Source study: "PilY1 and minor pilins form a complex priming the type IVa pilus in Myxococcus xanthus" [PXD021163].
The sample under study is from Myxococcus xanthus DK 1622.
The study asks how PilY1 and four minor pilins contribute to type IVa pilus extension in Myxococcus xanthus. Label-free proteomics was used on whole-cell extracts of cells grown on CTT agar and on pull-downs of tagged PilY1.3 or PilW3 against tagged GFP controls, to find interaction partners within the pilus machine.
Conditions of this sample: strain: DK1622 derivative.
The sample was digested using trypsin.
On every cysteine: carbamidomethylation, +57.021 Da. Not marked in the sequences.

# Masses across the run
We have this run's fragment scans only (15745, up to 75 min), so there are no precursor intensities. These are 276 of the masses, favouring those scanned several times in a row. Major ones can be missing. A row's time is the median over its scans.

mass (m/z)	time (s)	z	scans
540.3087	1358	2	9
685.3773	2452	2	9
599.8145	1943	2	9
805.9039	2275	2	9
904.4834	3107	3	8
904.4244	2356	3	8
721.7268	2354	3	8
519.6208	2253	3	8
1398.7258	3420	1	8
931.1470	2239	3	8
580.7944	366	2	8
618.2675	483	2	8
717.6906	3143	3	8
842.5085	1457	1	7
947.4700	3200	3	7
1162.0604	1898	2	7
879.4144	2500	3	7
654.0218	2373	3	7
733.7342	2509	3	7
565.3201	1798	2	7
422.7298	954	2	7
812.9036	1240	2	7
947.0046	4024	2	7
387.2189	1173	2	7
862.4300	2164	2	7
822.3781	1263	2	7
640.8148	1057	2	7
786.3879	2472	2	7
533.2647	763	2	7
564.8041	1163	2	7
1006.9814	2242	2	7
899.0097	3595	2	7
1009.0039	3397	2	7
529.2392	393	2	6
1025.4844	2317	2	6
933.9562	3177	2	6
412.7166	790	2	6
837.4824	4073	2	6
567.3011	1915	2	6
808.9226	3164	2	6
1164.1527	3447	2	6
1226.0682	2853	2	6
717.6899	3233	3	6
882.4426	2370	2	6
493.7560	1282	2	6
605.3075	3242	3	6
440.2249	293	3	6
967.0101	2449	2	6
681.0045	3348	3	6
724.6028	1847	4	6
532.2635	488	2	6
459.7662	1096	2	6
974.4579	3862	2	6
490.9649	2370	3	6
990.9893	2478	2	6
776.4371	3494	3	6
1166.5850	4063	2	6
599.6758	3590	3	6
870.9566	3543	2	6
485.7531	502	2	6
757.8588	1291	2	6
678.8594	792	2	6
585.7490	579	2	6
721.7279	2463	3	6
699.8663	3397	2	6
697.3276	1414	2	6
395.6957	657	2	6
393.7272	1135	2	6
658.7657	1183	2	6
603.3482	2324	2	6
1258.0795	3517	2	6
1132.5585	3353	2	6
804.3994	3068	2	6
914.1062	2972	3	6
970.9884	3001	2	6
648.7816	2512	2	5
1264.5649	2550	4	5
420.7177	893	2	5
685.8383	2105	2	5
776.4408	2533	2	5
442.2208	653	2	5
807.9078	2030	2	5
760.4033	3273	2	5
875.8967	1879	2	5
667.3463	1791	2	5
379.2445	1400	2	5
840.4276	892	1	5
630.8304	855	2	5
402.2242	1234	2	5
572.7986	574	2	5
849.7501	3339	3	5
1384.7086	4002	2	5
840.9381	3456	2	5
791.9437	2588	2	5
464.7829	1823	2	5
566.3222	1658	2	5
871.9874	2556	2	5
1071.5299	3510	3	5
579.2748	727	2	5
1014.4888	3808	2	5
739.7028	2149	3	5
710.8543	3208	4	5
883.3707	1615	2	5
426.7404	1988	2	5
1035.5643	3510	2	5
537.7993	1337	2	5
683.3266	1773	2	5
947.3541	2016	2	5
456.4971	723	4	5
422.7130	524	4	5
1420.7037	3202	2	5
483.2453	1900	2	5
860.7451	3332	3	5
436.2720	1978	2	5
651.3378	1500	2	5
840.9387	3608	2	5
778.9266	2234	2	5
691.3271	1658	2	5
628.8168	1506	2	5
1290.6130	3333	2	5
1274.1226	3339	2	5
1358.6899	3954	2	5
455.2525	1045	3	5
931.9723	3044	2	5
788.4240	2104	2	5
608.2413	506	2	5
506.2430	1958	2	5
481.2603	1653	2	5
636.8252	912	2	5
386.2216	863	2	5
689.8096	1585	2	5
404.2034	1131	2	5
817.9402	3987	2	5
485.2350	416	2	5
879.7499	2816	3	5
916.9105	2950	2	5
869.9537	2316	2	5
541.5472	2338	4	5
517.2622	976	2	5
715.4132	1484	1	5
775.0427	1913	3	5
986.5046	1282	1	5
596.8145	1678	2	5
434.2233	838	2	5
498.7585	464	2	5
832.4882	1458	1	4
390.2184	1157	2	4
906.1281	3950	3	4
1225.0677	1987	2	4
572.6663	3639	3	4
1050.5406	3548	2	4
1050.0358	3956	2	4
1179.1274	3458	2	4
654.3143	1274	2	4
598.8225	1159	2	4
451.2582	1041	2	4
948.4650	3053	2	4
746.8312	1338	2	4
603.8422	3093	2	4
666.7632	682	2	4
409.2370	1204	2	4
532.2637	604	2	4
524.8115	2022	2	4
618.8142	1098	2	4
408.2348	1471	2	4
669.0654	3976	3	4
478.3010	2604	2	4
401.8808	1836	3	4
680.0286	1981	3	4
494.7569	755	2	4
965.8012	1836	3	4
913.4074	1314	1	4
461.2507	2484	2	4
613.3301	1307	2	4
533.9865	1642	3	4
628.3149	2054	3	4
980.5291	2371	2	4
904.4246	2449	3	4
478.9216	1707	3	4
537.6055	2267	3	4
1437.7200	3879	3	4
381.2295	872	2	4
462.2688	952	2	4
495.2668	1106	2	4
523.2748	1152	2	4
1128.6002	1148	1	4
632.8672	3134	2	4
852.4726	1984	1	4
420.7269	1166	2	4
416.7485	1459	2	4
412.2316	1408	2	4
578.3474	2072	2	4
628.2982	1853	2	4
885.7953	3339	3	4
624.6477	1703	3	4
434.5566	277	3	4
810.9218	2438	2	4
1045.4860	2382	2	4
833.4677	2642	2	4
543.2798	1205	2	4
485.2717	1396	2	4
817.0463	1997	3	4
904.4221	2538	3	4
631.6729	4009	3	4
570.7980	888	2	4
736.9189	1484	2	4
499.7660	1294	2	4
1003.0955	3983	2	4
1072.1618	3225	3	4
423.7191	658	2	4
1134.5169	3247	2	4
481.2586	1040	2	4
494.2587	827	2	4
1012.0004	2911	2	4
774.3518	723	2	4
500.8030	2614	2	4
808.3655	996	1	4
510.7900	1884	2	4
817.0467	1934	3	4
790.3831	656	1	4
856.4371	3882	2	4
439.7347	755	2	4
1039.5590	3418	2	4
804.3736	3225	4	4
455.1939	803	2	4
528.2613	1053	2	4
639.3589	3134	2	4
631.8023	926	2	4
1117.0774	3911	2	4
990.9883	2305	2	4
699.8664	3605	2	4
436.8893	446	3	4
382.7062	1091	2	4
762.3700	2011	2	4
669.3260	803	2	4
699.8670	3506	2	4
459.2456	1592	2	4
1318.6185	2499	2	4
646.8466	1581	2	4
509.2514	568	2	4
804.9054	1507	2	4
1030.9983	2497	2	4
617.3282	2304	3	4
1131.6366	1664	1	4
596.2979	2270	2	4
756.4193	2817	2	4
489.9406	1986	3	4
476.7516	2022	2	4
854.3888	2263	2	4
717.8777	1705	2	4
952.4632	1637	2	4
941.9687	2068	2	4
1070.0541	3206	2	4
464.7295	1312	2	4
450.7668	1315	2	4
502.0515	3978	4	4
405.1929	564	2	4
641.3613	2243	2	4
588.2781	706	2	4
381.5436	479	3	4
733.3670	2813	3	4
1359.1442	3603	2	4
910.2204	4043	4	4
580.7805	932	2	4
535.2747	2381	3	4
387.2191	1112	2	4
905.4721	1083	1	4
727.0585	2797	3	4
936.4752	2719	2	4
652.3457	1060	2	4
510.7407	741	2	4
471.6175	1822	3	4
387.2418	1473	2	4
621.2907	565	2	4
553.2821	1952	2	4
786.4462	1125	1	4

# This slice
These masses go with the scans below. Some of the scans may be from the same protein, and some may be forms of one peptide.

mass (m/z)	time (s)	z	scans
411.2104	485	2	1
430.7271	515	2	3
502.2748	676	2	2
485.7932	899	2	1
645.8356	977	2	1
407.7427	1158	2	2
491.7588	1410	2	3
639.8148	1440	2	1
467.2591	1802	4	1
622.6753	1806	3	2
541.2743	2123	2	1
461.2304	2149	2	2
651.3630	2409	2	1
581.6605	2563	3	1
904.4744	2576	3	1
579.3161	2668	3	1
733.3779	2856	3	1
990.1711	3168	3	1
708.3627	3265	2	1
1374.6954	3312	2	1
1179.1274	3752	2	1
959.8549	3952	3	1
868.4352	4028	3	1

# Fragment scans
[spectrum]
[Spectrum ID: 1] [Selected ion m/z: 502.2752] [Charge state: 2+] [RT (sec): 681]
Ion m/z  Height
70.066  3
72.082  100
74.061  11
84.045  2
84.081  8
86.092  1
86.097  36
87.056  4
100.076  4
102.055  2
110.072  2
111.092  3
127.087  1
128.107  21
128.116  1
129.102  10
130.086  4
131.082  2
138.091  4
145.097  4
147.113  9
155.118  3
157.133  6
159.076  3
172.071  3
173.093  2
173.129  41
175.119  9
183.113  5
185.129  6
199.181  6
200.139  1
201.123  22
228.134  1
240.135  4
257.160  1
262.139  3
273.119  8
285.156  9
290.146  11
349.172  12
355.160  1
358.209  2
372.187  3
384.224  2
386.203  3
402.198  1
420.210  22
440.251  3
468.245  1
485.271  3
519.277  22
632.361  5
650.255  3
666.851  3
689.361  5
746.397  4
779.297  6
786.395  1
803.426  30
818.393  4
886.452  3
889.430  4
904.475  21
Candidate: VTGNIVASDK
Match confidence: 99%
Protein: Bactofilin BacO (bacO, Q1D3H1)
Assignments: 72.082 is V immonium | 74.061 is T immonium | 84.081 is K-NH3 immonium | 86.097 is L/I immonium | 87.056 is N immonium | 129.102 is y1-H2O | 130.086 is y1-NH3 | 131.082 is int TG-CO | 147.113 is y1 | 159.076 is int TG | 172.071 is int GN | 173.129 is a2 | 183.113 is b2-H2O | 200.139 is int NI-CO | 201.123 is b2 | 228.134 is int NI | 240.135 is b3-H2O | 262.139 is y2 | 273.119 is int TGN | 285.156 is int GNI | 349.172 is y3 | 355.160 is b4-NH3 | 372.187 is b4 | 384.224 is int GNIV | 386.203 is int TGNI | 402.198 is y4-H2O | 420.210 is y4 | 468.245 is b5-NH3 | 485.271 is b5 | 519.277 is y5 | 632.361 is y6 | 746.397 is y7 | 786.395 is y8-NH3 | 803.426 is y8 | 904.475 is y9

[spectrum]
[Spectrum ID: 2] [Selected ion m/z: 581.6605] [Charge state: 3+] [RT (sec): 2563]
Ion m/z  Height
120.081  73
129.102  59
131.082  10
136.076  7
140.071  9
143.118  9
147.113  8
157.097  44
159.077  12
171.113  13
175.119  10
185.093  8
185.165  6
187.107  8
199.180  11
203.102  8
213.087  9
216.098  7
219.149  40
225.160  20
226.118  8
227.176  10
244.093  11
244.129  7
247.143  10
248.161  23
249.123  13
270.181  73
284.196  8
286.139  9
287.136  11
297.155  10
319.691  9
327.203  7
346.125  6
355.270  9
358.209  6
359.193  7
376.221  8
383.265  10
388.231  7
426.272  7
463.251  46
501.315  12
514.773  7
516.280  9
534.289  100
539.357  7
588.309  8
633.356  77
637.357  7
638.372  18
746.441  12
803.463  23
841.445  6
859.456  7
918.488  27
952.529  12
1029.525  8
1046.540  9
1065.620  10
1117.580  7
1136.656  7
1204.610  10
Candidate: GVLLGVSAQDGLVASQTK
Match confidence: 99%
Protein: Lipoprotein (MXAN_4400, Q1D450)
Assignments: 129.102 is a2 | 131.082 is int SA-CO | 143.118 is int LG-CO | 147.113 is y1 | 157.097 is b2 | 159.077 is int SA | 171.113 is int LG | 187.107 is int VS | 199.180 is int LL-CO | 216.098 is int SQ | 226.118 is int GVS-H2O | 227.176 is int LL | 244.093 is int QD | 244.129 is int GVS | 248.161 is y2 | 270.181 is b3 | 284.196 is int LLG | 286.139 is int DGL | 287.136 is int SAQ | 355.270 is a4 | 358.209 is y3-H2O | 359.193 is y3-NH3 | 376.221 is y3 | 383.265 is b4 | 463.251 is y4 | 514.773 is y10-H2O^2 | 516.280 is y5-H2O | 534.289 is y5 | 539.357 is b6 | 633.356 is y6 | 746.441 is y7 | 803.463 is y8 | 918.488 is y9 | 1029.525 is y10-NH3 | 1046.540 is y10 | 1117.580 is y11 | 1204.610 is y12

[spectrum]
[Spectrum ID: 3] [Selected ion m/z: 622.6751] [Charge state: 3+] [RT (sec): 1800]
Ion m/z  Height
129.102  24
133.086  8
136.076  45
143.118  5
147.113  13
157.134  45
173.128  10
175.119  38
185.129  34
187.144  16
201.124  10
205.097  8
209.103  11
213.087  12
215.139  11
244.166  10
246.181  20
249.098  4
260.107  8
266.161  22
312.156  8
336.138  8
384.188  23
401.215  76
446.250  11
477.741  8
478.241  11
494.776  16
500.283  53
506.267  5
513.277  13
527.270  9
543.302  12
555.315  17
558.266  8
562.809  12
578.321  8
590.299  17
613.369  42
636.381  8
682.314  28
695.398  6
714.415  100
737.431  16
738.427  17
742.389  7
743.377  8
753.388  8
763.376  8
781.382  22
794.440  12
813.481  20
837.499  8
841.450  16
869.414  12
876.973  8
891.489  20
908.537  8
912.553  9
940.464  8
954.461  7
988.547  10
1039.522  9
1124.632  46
Candidate: LAYEHKPDVVTLVPER
Match confidence: 50%
Could also be: IAYEHKPDVVTLVPER (prob. 50%)
Mass alone cannot separate the I and L versions.
Protein: Pyridoxine 5'-phosphate synthase (pdxJ, Q1D499)
Assignments (top candidate): 136.076 is Y immonium | 157.134 is a2 | 173.128 is int VT-CO | 175.119 is y1 | 185.129 is b2 | 187.144 is int TL-CO | 201.124 is int VT | 213.087 is int PD | 215.139 is int TL | 266.161 is int HK | 312.156 is int PDV | 384.188 is y3-NH3 | 401.215 is y3 | 477.741 is b8^2 | 478.241 is int HKPD | 500.283 is y4 | 527.270 is b9^2 | 558.266 is int YEHK | 613.369 is y5 | 695.398 is y12^2 | 714.415 is y6 | 742.389 is b6 | 813.481 is y7 | 841.450 is y14^2 | 876.973 is y15^2 | 912.553 is y8 | 954.461 is b8 | 1124.632 is y10

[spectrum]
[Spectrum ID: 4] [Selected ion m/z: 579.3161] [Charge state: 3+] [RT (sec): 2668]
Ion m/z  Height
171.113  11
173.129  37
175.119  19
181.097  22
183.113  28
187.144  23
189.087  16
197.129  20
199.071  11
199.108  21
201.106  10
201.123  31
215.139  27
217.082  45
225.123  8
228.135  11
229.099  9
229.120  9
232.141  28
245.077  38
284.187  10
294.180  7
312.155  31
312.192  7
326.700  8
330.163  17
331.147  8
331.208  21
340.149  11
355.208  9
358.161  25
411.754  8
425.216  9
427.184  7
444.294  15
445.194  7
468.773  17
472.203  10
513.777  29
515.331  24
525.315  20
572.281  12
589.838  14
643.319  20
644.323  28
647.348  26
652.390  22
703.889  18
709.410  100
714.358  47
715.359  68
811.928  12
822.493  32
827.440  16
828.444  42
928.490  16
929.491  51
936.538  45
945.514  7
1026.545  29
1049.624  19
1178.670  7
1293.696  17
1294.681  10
Candidate: ISEIDELNIGHAIVGR
Match confidence: 99%
Protein: Pyridoxine 5'-phosphate synthase (pdxJ, Q1D499)
Assignments: 171.113 is int IG | 173.129 is a2 | 175.119 is y1 | 183.113 is b2-H2O | 189.087 is int SE-CO | 199.071 is int SE-H2O | 201.123 is b2 | 217.082 is int SE | 228.135 is int LN | 229.120 is int ID | 232.141 is y2 | 245.077 is int DE | 312.155 is b3-H2O | 326.700 is y6^2 | 330.163 is b3 | 331.208 is y3 | 340.149 is int EID-H2O | 355.208 is y7^2 | 358.161 is int EID | 411.754 is y8^2 | 444.294 is y4 | 445.194 is int SEID | 468.773 is y9^2 | 472.203 is int DELN | 515.331 is y5 | 525.315 is y10^2 | 589.838 is y11^2 | 647.348 is y12^2 | 652.390 is y6 | 703.889 is y13^2 | 709.410 is y7 | 811.928 is y15^2 | 822.493 is y8 | 936.538 is y9 | 1049.624 is y10 | 1178.670 is y11 | 1293.696 is y12
Probable second peptide in the scan: MPTIAAFSYR, charge 2, m/z 578.80; its peaks: 229.099 is b2 | 425.216 is y3 | 572.281 is y4 | 643.319 is y5 | 714.358 is y6 | 827.440 is y7 | 928.490 is y8

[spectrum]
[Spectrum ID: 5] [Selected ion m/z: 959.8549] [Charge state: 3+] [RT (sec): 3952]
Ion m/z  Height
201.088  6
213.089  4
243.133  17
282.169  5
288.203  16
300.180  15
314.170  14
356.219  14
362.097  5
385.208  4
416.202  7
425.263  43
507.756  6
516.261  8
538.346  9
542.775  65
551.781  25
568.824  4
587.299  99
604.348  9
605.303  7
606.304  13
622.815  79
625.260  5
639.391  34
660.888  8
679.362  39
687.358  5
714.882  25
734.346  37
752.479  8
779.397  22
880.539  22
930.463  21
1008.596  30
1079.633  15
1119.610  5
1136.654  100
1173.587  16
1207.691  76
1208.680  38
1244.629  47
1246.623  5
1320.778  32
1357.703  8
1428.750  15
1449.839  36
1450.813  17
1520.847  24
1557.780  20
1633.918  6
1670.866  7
Candidate: RTTYPDPVTAAALAELAGAQQITIHLR
Match confidence: 99%
Protein: Pyridoxine 5'-phosphate synthase (pdxJ, Q1D499)
Assignments: 201.088 is int AE | 213.089 is int PD | 243.133 is int EL | 288.203 is y2 | 314.170 is int LAE | 385.208 is int ALAE | 416.202 is b7^2 | 425.263 is y3 | 507.756 is b9-NH3^2 | 516.261 is b9^2 | 538.346 is y4 | 542.775 is b10-H2O^2 | 551.781 is b10^2 | 568.824 is y10^2 | 587.299 is b11^2 | 604.348 is y11^2 | 622.815 is b12^2 | 639.391 is y5 | 660.888 is y12^2 | 679.362 is b13^2 | 714.882 is b14^2 | 734.346 is b6 | 752.479 is y6 | 779.397 is b15^2 | 880.539 is y7 | 930.463 is b8 | 1008.596 is y8 | 1079.633 is y9 | 1119.610 is y10-NH3 | 1136.654 is y10 | 1173.587 is b11 | 1207.691 is y11 | 1244.629 is b12 | 1320.778 is y12 | 1357.703 is b13 | 1428.750 is b14 | 1449.839 is y13 | 1520.847 is y14 | 1557.780 is b15 | 1633.918 is y15 | 1670.866 is b16

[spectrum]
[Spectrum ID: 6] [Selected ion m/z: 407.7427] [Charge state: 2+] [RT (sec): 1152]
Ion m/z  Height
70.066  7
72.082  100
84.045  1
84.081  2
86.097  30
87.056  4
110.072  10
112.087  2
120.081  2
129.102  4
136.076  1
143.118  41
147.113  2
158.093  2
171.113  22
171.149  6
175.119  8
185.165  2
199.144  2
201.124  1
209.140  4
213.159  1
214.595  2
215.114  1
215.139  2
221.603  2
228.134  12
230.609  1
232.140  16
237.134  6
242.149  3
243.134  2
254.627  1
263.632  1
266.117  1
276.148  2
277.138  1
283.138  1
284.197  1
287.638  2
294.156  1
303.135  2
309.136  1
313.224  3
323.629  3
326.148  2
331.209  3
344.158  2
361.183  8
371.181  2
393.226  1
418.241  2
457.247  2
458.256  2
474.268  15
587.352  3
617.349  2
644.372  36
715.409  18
Candidate: VAGLIEGR
Match confidence: 99%
Protein: Lipoprotein (MXAN_4400, Q1D450)
Assignments: 72.082 is V immonium | 84.045 is E-H2O immonium | 86.097 is L/I immonium | 112.087 is R-NH3 immonium | 143.118 is a2 | 158.093 is y1-NH3 | 171.113 is b2 | 175.119 is y1 | 215.114 is y2-NH3 | 215.139 is int IE-CO | 228.134 is b3 | 232.140 is y2 | 242.149 is int AGL | 243.134 is int IE | 284.197 is int GLI | 344.158 is y3-NH3 | 361.183 is y3 | 474.268 is y4 | 587.352 is y5 | 644.372 is y6 | 715.409 is y7

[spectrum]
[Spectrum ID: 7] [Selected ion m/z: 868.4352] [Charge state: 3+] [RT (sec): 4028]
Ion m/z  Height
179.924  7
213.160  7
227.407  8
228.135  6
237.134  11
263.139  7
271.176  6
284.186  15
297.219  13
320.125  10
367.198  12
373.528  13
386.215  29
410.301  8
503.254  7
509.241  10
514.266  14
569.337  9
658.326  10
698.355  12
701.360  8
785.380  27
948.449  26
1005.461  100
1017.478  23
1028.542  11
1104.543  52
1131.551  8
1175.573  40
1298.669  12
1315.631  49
Candidate: VHLGYQFGDIAGGLAVGYAEAFGYK
Match confidence: 90%
Protein: Lipoprotein (MXAN_4400, Q1D450)
Assignments: 228.135 is int GGL | 237.134 is b2 | 320.125 is int FGD | 367.198 is y3 | 509.241 is b9^2 | 514.266 is y4 | 658.326 is b13^2 | 698.355 is b6 | 785.380 is y7 | 948.449 is y8 | 1005.461 is y9 | 1017.478 is b9 | 1104.543 is y10 | 1175.573 is y11 | 1315.631 is b13

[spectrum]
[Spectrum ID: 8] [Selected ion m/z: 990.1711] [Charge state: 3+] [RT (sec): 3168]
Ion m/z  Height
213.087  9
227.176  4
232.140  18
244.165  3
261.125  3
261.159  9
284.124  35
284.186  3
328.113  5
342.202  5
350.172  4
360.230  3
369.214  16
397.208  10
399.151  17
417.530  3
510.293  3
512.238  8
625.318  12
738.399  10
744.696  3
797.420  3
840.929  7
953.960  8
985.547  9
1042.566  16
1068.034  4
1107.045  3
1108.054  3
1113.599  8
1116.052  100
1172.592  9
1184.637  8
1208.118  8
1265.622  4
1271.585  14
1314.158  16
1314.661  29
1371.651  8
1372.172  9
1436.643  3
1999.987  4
Candidate: LLDPDAIPLNPGLRPDAYYHATAFDGR
Match confidence: 90%
Protein: Lipoprotein (MXAN_2183, Q1DAB7)
Assignments: 213.087 is int DP | 227.176 is b2 | 232.140 is y2 | 284.124 is int PDA | 328.113 is int DPD | 342.202 is b3 | 397.208 is int PDAI | 399.151 is int DPDA | 625.318 is b6 | 738.399 is b7 | 953.960 is y17^2 | 1107.045 is y20-H2O^2 | 1108.054 is b20-NH3^2 | 1116.052 is y20^2 | 1172.592 is y21^2 | 1208.118 is y22^2 | 1265.622 is y23^2 | 1271.585 is y11 | 1314.158 is y24^2 | 1314.661 is y24^2 M+1 | 1371.651 is y25^2

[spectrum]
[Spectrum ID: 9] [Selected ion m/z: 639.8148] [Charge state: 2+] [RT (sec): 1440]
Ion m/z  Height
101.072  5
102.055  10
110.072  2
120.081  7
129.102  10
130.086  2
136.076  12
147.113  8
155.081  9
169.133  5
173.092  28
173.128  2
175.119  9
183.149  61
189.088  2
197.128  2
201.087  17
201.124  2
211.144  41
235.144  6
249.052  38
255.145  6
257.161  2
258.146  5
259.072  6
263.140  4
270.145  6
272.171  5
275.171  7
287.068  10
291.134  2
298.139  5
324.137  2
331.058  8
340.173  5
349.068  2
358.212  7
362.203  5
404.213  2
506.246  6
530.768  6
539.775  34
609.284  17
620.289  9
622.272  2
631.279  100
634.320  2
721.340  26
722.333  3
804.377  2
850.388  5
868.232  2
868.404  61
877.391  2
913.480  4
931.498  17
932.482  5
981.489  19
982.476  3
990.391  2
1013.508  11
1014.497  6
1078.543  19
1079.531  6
Candidate: AEPLFTSEEQK
Match confidence: 99%
Protein: NADH dehydrogenase I, E subunit (MXAN_1086, Q1DDC7)
Assignments: 101.072 is Q immonium | 102.055 is E immonium | 120.081 is F immonium | 129.102 is y1-H2O | 130.086 is y1-NH3 | 147.113 is y1 | 173.092 is a2 | 201.087 is b2 | 257.161 is y2-H2O | 258.146 is y2-NH3 | 270.145 is a3 | 275.171 is y2 | 298.139 is b3 | 358.212 is int PLF | 404.213 is y3 | 530.768 is y9-H2O^2 | 539.775 is y9^2 | 620.289 is y5 | 721.340 is y6 | 850.388 is y7-H2O | 868.404 is y7 | 981.489 is y8 | 1078.543 is y9

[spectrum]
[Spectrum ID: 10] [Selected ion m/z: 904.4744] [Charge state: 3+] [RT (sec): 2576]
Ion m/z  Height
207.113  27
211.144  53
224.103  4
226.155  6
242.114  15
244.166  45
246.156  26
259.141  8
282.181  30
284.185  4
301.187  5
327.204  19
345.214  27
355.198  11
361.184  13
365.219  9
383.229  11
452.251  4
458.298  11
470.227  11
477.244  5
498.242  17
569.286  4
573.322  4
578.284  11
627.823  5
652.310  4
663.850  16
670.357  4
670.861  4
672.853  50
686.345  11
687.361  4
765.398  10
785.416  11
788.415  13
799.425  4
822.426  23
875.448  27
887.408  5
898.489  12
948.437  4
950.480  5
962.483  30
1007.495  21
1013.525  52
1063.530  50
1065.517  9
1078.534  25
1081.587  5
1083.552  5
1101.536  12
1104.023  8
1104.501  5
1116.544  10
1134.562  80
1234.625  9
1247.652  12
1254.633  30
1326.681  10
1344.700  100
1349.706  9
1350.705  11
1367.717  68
Candidate: VKDGTANVLDPSGIPIATSSTNDITPK
Match confidence: 99%
Protein: Lipoprotein (MXAN_2183, Q1DAB7)
Assignments: 211.144 is b2-NH3 | 224.103 is int PSG-H2O | 226.155 is y2-H2O | 242.114 is int PSG | 244.166 is y2 | 282.181 is int PIA | 327.204 is y3-H2O | 345.214 is y3 | 355.198 is int PSGI | 383.229 is int PIAT | 452.251 is int PSGIP | 458.298 is y4 | 573.322 is y5 | 627.823 is b13^2 | 663.850 is y13-H2O^2 | 672.853 is y13^2 | 686.345 is b7 | 687.361 is y6 | 785.416 is b8 | 788.415 is y7 | 875.448 is y8 | 898.489 is b9 | 962.483 is y9 | 1013.525 is b10 | 1063.530 is y10 | 1116.544 is y11-H2O | 1134.562 is y11 | 1234.625 is b25^2 | 1247.652 is y12 | 1254.633 is b13 | 1326.681 is y13-H2O | 1344.700 is y13 | 1349.706 is b14-H2O | 1350.705 is b14-NH3 | 1367.717 is b14
Probable second peptide in the scan: AYGGGVFFQEGSNYGVAGQGPAVHDAR, charge 3, m/z 904.42; its peaks: 246.156 is y2 | 361.184 is y3 | 498.242 is y4 | 652.310 is b7 | 765.398 is y7 | 822.426 is y8 | 950.480 is y9 | 1007.495 is y10 | 1078.534 is y11

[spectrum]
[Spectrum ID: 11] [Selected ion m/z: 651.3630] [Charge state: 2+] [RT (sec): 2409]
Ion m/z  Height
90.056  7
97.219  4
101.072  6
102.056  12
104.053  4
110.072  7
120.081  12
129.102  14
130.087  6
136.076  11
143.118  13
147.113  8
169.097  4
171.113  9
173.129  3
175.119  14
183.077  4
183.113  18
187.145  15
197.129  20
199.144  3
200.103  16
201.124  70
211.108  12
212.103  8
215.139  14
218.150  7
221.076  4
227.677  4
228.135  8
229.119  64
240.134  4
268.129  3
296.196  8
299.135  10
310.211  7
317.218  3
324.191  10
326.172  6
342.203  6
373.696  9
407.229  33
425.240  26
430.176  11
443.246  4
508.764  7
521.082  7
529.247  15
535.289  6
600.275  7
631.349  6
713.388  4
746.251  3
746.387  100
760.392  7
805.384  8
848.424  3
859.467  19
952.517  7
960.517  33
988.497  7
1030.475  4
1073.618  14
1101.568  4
Candidate: EVITLPNSMVAK
Match confidence: 99%
Protein: Mechanosensitive ion channel/cyclic nucleotide-binding domain protein (MXAN_2799, Q1D8K7)
Assignments: 102.056 is a1 | 104.053 is M immonium | 129.102 is y1-H2O | 130.087 is y1-NH3 | 143.118 is int VA-CO | 147.113 is y1 | 171.113 is int VA | 187.145 is int IT-CO | 197.129 is int IT-H2O | 201.124 is a2 | 211.108 is b2-H2O | 212.103 is int PN | 215.139 is int IT | 218.150 is y2 | 229.119 is b2 | 299.135 is int PNS | 317.218 is y3 | 324.191 is b3-H2O | 342.203 is b3 | 373.696 is y7^2 | 425.240 is b4-H2O | 430.176 is int PNSM | 443.246 is b4 | 529.247 is int PNSMV | 535.289 is y5 | 746.387 is y7 | 859.467 is y8 | 960.517 is y9

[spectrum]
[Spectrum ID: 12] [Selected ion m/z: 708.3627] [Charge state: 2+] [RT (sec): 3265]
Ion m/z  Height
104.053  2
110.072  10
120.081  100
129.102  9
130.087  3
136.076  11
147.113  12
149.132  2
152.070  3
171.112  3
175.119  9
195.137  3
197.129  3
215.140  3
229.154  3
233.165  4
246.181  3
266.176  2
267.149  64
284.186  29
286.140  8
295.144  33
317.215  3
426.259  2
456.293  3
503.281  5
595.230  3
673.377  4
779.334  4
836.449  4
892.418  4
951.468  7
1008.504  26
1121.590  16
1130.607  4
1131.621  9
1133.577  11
Candidate: FFIGDYGLADAVK
Match confidence: 99%
Protein: Mechanosensitive ion channel/cyclic nucleotide-binding domain protein (MXAN_2799, Q1D8K7)
Assignments: 120.081 is F immonium | 129.102 is y1-H2O | 130.087 is y1-NH3 | 136.076 is Y immonium | 147.113 is y1 | 171.112 is int IG | 229.154 is y2-NH3 | 246.181 is y2 | 267.149 is a2 | 286.140 is int IGD | 295.144 is b2 | 317.215 is y3 | 503.281 is y5 | 673.377 is y7 | 836.449 is y8 | 951.468 is y9 | 1008.504 is y10 | 1121.590 is y11

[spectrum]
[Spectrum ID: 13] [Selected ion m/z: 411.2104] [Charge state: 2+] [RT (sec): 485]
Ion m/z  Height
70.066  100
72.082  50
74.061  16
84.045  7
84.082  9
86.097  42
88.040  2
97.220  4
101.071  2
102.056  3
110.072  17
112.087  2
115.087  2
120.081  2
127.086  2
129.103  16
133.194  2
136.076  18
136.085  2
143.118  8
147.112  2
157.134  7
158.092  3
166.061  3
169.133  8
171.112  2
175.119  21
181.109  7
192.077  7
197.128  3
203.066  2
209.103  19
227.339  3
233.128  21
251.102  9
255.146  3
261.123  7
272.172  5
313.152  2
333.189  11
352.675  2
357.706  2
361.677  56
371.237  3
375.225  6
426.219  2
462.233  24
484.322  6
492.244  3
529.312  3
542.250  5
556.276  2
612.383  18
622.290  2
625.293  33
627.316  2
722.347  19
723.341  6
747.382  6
Candidate: VPYEGTR
Match confidence: 99%
Protein: tRNA pseudouridine synthase D (truD, Q1D5D5)
Assignments: 70.066 is P immonium | 72.082 is V immonium | 74.061 is T immonium | 84.045 is E-H2O immonium | 102.056 is E immonium | 112.087 is R-NH3 immonium | 136.076 is Y immonium | 158.092 is y1-NH3 | 169.133 is a2 | 175.119 is y1 | 197.128 is b2 | 233.128 is int PY-CO | 261.123 is int PY | 313.152 is y5^2 | 333.189 is y3 | 352.675 is y6-H2O^2 | 361.677 is y6^2 | 462.233 is y4 | 625.293 is y5 | 722.347 is y6

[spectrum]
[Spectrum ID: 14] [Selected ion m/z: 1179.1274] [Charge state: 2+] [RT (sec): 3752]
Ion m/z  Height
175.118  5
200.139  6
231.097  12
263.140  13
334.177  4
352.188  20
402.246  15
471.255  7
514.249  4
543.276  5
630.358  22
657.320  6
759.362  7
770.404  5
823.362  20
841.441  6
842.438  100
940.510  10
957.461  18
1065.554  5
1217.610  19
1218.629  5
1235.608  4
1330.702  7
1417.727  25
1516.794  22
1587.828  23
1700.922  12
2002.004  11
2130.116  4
Candidate: NLKDGEIAVSLFIDPDLDQVR
Match confidence: 90%
Protein: Pyridoxine 5'-phosphate synthase (pdxJ, Q1D499)
Assignments: 175.118 is y1 | 200.139 is a2 | 402.246 is y3 | 471.255 is b4 | 630.358 is y5 | 657.320 is b6 | 770.404 is b7 | 841.441 is b8 | 842.438 is y7 | 940.510 is b9 | 957.461 is y8 | 1065.554 is y19^2 | 1217.610 is y10 | 1330.702 is y11 | 1417.727 is y12 | 1516.794 is y13 | 1587.828 is y14 | 1700.922 is y15 | 2002.004 is y18 | 2130.116 is y19

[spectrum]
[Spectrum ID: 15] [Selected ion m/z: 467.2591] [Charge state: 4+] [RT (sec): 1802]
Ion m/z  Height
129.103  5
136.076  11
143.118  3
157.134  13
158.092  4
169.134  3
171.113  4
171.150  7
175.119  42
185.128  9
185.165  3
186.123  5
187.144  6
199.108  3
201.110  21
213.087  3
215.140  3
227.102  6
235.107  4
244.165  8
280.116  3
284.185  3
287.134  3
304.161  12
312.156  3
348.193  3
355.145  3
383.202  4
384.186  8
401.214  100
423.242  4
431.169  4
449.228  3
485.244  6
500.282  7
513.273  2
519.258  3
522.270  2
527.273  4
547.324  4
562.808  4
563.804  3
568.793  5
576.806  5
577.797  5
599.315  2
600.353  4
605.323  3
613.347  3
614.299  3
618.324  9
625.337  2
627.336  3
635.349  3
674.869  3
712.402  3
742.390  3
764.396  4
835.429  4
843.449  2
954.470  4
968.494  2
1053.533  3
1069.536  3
Candidate: LAYEHKPDVVTLVPER
Match confidence: 50%
Could also be: IAYEHKPDVVTLVPER (prob. 50%)
Mass alone cannot separate the I and L versions.
Protein: Pyridoxine 5'-phosphate synthase (pdxJ, Q1D499)
Assignments (top candidate): 136.076 is Y immonium | 157.134 is a2 | 158.092 is y1-NH3 | 175.119 is y1 | 185.128 is b2 | 187.144 is int TL-CO | 199.108 is int PE-CO | 201.110 is y3^2 | 213.087 is int PD | 215.140 is int TL | 227.102 is int PE | 235.107 is int AY | 287.134 is y2-NH3 | 304.161 is y2 | 312.156 is int PDV | 348.193 is b3 | 383.202 is y3-H2O | 384.186 is y3-NH3 | 401.214 is y3 | 500.282 is y4 | 527.273 is b9^2 | 576.806 is b10^2 | 614.299 is b5 | 618.324 is b11-H2O^2 | 627.336 is b11^2 | 674.869 is b12-H2O^2 | 742.390 is b6 | 954.470 is b8 | 1053.533 is b9
Probable second peptide in the scan: VAELFEAR, charge 2, m/z 467.75; its peaks: 171.113 is b2 | 522.270 is y4 | 635.349 is y5 | 764.396 is y6 | 835.429 is y7

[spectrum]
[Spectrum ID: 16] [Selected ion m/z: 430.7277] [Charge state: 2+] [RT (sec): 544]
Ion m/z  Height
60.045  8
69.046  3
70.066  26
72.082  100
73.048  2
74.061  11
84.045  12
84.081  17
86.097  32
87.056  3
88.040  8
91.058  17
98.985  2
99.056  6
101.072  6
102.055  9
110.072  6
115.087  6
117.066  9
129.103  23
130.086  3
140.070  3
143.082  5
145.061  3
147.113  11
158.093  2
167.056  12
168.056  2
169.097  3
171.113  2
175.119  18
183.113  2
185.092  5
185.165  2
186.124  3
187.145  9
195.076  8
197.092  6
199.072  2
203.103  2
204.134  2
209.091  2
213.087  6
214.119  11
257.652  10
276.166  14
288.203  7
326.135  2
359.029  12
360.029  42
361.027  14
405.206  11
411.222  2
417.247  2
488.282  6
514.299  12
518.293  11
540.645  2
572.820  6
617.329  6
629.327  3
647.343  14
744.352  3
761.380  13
Candidate: VNELETR
Match confidence: 99%
Protein: Protein translocase subunit SecA (secA, Q1D1H8)
Assignments: 72.082 is V immonium | 74.061 is T immonium | 84.045 is E-H2O immonium | 86.097 is L/I immonium | 87.056 is N immonium | 102.055 is E immonium | 158.093 is y1-NH3 | 175.119 is y1 | 186.124 is a2 | 197.092 is b2-NH3 | 214.119 is b2 | 276.166 is y2 | 326.135 is b3-NH3 | 405.206 is y3 | 518.293 is y4 | 629.327 is y5-H2O | 647.343 is y5 | 744.352 is y6-NH3 | 761.380 is y6

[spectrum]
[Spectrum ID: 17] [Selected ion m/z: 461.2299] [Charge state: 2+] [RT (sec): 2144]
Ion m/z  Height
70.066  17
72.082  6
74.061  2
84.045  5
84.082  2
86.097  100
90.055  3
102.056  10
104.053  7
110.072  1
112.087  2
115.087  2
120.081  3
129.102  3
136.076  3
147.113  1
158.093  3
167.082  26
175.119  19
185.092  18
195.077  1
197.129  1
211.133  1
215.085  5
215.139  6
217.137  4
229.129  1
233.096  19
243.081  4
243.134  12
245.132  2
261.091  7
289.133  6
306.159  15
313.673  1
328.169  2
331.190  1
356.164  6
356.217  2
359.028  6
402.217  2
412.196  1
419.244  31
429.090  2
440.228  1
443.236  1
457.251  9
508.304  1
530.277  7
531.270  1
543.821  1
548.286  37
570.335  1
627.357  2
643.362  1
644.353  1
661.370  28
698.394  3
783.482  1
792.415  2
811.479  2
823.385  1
Candidate: EMLEIMR
Match confidence: 50%
Could also be: EMLELMR (prob. 50%)
Mass alone cannot separate the I and L versions.
Protein: Pyridoxine 5'-phosphate synthase (pdxJ, Q1D499)
Assignments (top candidate): 84.045 is E-H2O immonium | 86.097 is L/I immonium | 102.056 is a1 | 104.053 is M immonium | 112.087 is R-NH3 immonium | 158.093 is y1-NH3 | 175.119 is y1 | 215.139 is int LE-CO | 217.137 is int ML-CO | 233.096 is a2 | 243.081 is b2-H2O | 243.134 is int LE | 245.132 is int ML | 261.091 is b2 | 289.133 is y2-NH3 | 306.159 is y2 | 331.190 is y5^2 | 356.164 is b3-H2O | 356.217 is int LEI | 402.217 is y3-NH3 | 419.244 is y3 | 530.277 is y4-H2O | 548.286 is y4 | 643.362 is y5-H2O | 661.370 is y5 | 792.415 is y6

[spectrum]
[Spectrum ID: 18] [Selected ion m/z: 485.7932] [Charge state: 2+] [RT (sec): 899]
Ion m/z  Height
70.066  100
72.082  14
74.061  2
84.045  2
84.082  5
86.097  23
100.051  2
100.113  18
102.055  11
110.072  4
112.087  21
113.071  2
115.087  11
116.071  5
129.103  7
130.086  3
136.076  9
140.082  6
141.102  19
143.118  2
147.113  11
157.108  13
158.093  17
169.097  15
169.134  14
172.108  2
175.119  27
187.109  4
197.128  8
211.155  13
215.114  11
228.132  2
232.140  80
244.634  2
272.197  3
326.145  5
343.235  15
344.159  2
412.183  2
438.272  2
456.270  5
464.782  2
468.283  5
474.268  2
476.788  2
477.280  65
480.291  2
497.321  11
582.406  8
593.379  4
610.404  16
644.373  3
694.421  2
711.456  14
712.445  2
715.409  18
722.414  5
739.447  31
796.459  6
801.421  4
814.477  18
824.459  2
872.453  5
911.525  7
Against scan 6, the neutral mass is about 156.10 Da heavier. The peaks in common include scan 6's y1, y2, y4, y6 and y7.
Candidate: RVAGLIEGR
Match confidence: 99%
Protein: Lipoprotein (MXAN_4400, Q1D450)
Assignments: 72.082 is V immonium | 84.045 is E-H2O immonium | 86.097 is L/I immonium | 102.055 is E immonium | 112.087 is R-NH3 immonium | 157.108 is y1-H2O | 158.093 is y1-NH3 | 175.119 is y1 | 215.114 is y2-NH3 | 232.140 is y2 | 344.159 is y3-NH3 | 474.268 is y4 | 476.788 is parent-H2O^2 | 477.280 is parent-NH3^2 | 480.291 is b5-NH3 | 497.321 is b5 | 582.406 is a6 | 593.379 is b6-NH3 | 610.404 is b6 | 644.373 is y6 | 711.456 is a7 | 715.409 is y7 | 722.414 is b7-NH3 | 739.447 is b7 | 814.477 is y8

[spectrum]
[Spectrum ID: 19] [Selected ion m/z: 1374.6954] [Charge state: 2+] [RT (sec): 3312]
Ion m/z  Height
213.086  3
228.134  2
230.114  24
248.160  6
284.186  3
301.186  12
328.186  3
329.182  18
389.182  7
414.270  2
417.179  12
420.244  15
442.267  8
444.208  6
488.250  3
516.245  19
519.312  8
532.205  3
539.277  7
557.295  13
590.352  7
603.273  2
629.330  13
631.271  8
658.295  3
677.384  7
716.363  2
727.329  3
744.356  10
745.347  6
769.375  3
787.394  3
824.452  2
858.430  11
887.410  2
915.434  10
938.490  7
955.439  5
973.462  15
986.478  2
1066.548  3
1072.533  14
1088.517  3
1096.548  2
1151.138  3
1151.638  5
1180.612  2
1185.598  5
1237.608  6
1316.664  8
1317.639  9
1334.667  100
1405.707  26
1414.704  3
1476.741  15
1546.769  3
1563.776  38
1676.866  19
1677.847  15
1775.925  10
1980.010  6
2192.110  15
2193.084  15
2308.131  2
Candidate: TGAVLDPDGFVISAAPGNQNFSAVTATK
Match confidence: 99%
Protein: Lipoprotein (MXAN_2183, Q1DAB7)
Assignments: 213.086 is int DP | 228.134 is int GAV | 230.114 is b3 | 248.160 is y2 | 301.186 is y3-H2O | 328.186 is int VLD | 329.182 is b4 | 414.270 is a5 | 417.179 is int PDGF | 420.244 is y4 | 442.267 is b5 | 516.245 is int PDGFV | 519.312 is y5 | 539.277 is b6-H2O | 557.295 is b6 | 590.352 is y6 | 629.330 is int PDGFVI | 658.295 is int PGNQNF | 677.384 is y7 | 769.375 is b8 | 824.452 is y8 | 938.490 is y9 | 955.439 is b10-H2O | 973.462 is b10 | 1066.548 is y10 | 1072.533 is b11 | 1096.548 is y22^2 | 1180.612 is y11 | 1185.598 is b12 | 1237.608 is y12 | 1316.664 is y13-H2O | 1317.639 is y13-NH3 | 1334.667 is y13 | 1405.707 is y14 | 1414.704 is b15 | 1476.741 is y15 | 1546.769 is y16-NH3 | 1563.776 is y16 | 1676.866 is y17 | 1775.925 is y18 | 1980.010 is y20 | 2192.110 is y22

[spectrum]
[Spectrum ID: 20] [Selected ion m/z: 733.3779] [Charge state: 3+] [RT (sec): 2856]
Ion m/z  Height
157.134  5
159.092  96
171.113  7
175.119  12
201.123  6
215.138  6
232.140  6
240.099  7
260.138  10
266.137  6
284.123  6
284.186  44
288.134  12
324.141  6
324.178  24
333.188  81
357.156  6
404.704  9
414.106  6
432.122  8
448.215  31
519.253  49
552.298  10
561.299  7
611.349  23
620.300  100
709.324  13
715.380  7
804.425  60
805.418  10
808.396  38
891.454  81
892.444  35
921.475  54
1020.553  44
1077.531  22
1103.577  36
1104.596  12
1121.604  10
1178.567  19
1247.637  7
Candidate: VASEGHQVLVTWSALTADTGR
Match confidence: 99%
Protein: Lipoprotein (MXAN_2183, Q1DAB7)
Assignments: 159.092 is W immonium | 171.113 is b2 | 175.119 is y1 | 201.123 is int VT | 215.138 is int LT | 232.140 is y2 | 260.138 is int TW-CO | 288.134 is int TW | 333.188 is y3 | 404.704 is b8^2 | 448.215 is y4 | 519.253 is y5 | 552.298 is b11-H2O^2 | 561.299 is b11^2 | 620.300 is y6 | 709.324 is b7 | 715.380 is y7-H2O | 804.425 is y8 | 808.396 is b8 | 891.454 is y9 | 921.475 is b9 | 1020.553 is b10 | 1077.531 is y10 | 1103.577 is b11-H2O | 1121.604 is b11 | 1178.567 is y11

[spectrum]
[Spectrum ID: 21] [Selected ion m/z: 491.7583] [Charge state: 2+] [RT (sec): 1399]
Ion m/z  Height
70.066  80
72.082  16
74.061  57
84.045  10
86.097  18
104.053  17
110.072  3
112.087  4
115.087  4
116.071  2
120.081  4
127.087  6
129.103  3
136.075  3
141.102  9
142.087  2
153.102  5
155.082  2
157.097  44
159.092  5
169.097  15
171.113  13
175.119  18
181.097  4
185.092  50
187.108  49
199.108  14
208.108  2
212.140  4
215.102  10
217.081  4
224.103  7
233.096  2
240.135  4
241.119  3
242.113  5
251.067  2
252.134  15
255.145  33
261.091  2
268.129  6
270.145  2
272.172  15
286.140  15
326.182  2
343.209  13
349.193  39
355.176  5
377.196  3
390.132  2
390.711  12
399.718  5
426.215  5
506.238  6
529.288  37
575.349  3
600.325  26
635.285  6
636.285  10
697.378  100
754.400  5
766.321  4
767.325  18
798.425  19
Candidate: SPTPAWAPR
Match confidence: 99%
Protein: Lipoprotein (MXAN_4400, Q1D450)
Assignments: 70.066 is P immonium | 74.061 is T immonium | 112.087 is R-NH3 immonium | 141.102 is int PA-CO | 157.097 is a2 | 159.092 is W immonium | 169.097 is int PA | 171.113 is int PT-CO | 175.119 is y1 | 181.097 is int PT-H2O | 185.092 is b2 | 199.108 is int PT | 252.134 is int TPA-H2O | 255.145 is y2-NH3 | 268.129 is b3-H2O | 270.145 is int TPA | 272.172 is y2 | 286.140 is b3 | 326.182 is y3-NH3 | 343.209 is y3 | 349.193 is y6^2 | 355.176 is int PAW | 390.711 is y7-H2O^2 | 399.718 is y7^2 | 426.215 is int PAWA | 529.288 is y4 | 600.325 is y5 | 697.378 is y6 | 798.425 is y7

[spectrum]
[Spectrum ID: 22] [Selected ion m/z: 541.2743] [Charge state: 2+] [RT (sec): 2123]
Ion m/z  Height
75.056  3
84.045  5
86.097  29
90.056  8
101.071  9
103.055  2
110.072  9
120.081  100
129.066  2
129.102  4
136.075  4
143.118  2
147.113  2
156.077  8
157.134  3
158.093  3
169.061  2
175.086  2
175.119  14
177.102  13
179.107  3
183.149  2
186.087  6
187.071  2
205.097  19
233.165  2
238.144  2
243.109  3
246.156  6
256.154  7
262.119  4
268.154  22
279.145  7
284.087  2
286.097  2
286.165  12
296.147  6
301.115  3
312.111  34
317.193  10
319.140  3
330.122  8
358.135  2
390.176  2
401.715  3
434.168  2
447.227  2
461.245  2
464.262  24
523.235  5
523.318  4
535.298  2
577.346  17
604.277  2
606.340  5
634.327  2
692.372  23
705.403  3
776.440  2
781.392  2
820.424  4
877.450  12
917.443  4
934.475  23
Candidate: FGGQDIFAAR
Match confidence: 99%
Protein: Lipoprotein (MXAN_2183, Q1DAB7)
Assignments: 84.045 is Q-NH3 immonium | 86.097 is L/I immonium | 101.071 is Q immonium | 120.081 is F immonium | 158.093 is y1-NH3 | 175.119 is y1 | 177.102 is a2 | 186.087 is int GQ | 205.097 is b2 | 243.109 is int GGQ | 246.156 is y2 | 262.119 is b3 | 301.115 is int GQD | 317.193 is y3 | 358.135 is int GGQD | 390.176 is b4 | 401.715 is y7-H2O^2 | 447.227 is int DIFA | 464.262 is y4 | 577.346 is y5 | 692.372 is y6 | 820.424 is y7 | 877.450 is y8 | 917.443 is y9-NH3 | 934.475 is y9

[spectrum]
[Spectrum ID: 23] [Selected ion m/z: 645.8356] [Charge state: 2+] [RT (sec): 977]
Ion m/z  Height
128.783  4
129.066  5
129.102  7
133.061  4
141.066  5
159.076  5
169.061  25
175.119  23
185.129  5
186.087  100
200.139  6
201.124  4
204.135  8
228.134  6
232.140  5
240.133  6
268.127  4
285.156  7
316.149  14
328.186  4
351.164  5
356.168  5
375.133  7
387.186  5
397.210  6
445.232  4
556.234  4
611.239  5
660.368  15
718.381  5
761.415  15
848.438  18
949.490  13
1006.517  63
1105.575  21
Candidate: GQVGTSTSGEVLR
Match confidence: 99%
Protein: Membrane protein (MXAN_2917, Q1D895)
Assignments: 141.066 is int GT-H2O | 159.076 is int GT | 169.061 is b2-NH3 | 175.119 is y1 | 186.087 is b2 | 200.139 is int QV-CO | 228.134 is int QV | 268.127 is b3-NH3 | 285.156 is b3 | 660.368 is y6 | 761.415 is y7 | 949.490 is y9 | 1006.517 is y10 | 1105.575 is y11

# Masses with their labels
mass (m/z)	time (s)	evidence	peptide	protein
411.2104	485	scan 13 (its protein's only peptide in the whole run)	VPYEGTR	truD (rests on one peptide)
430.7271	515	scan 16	VNELETR	secA
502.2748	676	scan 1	VTGNIVASDK	bacO
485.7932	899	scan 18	RVAGLIEGR	Lipoprotein (Q1D450)
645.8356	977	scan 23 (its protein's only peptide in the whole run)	GQVGTSTSGEVLR	Membrane protein (Q1D895) (rests on one peptide)
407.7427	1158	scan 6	VAGLIEGR	Lipoprotein (Q1D450)
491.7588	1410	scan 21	SPTPAWAPR	Lipoprotein (Q1D450)
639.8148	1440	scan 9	AEPLFTSEEQK	NADH dehydrogenase I, E subunit (Q1DDC7)
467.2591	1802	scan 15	LAYEHKPDVVTLVPER (I or L uncertain)	pdxJ
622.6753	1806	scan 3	LAYEHKPDVVTLVPER (I or L uncertain)	pdxJ
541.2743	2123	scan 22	FGGQDIFAAR	Lipoprotein (Q1DAB7)
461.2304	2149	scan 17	EMLEIMR (I or L uncertain)	pdxJ
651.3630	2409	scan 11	EVITLPNSMVAK	Mechanosensitive ion channel/cyclic nucleotide-binding domain protein (Q1D8K7)
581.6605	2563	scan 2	GVLLGVSAQDGLVASQTK	Lipoprotein (Q1D450)
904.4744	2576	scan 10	VKDGTANVLDPSGIPIATSSTNDITPK	Lipoprotein (Q1DAB7)
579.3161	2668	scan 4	ISEIDELNIGHAIVGR	pdxJ
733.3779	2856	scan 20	VASEGHQVLVTWSALTADTGR	Lipoprotein (Q1DAB7)
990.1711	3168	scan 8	LLDPDAIPLNPGLRPDAYYHATAFDGR	Lipoprotein (Q1DAB7)
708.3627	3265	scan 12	FFIGDYGLADAVK	Mechanosensitive ion channel/cyclic nucleotide-binding domain protein (Q1D8K7)
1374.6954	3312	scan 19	TGAVLDPDGFVISAAPGNQNFSAVTATK	Lipoprotein (Q1DAB7)
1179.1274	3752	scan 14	NLKDGEIAVSLFIDPDLDQVR	pdxJ
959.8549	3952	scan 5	RTTYPDPVTAAALAELAGAQQITIHLR	pdxJ
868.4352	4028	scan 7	VHLGYQFGDIAGGLAVGYAEAFGYK	Lipoprotein (Q1D450)

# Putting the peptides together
- Scans 2, 6, 7, 18 and 21: 5 peptides of Lipoprotein (MXAN_4400, Q1D450). These scans cover residues 32-58 and 147-180 of its 201 residues.
- Scans 3, 4, 5, 14, 15 and 17: 5 peptides of Pyridoxine 5'-phosphate synthase (pdxJ, Q1D499). These scans cover residues 26-52, 87-102, 127-147, 211-226 and 238-244 of its 247 residues.
- Scans 8, 10, 19, 20 and 22: 5 peptides of Lipoprotein (MXAN_2183, Q1DAB7). These scans cover residues 98-124, 239-248, 252-279 and 301-348 of its 436 residues.
- Scans 11 and 12: 2 peptides of Mechanosensitive ion channel/cyclic nucleotide-binding domain protein (MXAN_2799, Q1D8K7). These scans cover residues 227-238 and 306-318 of its 525 residues.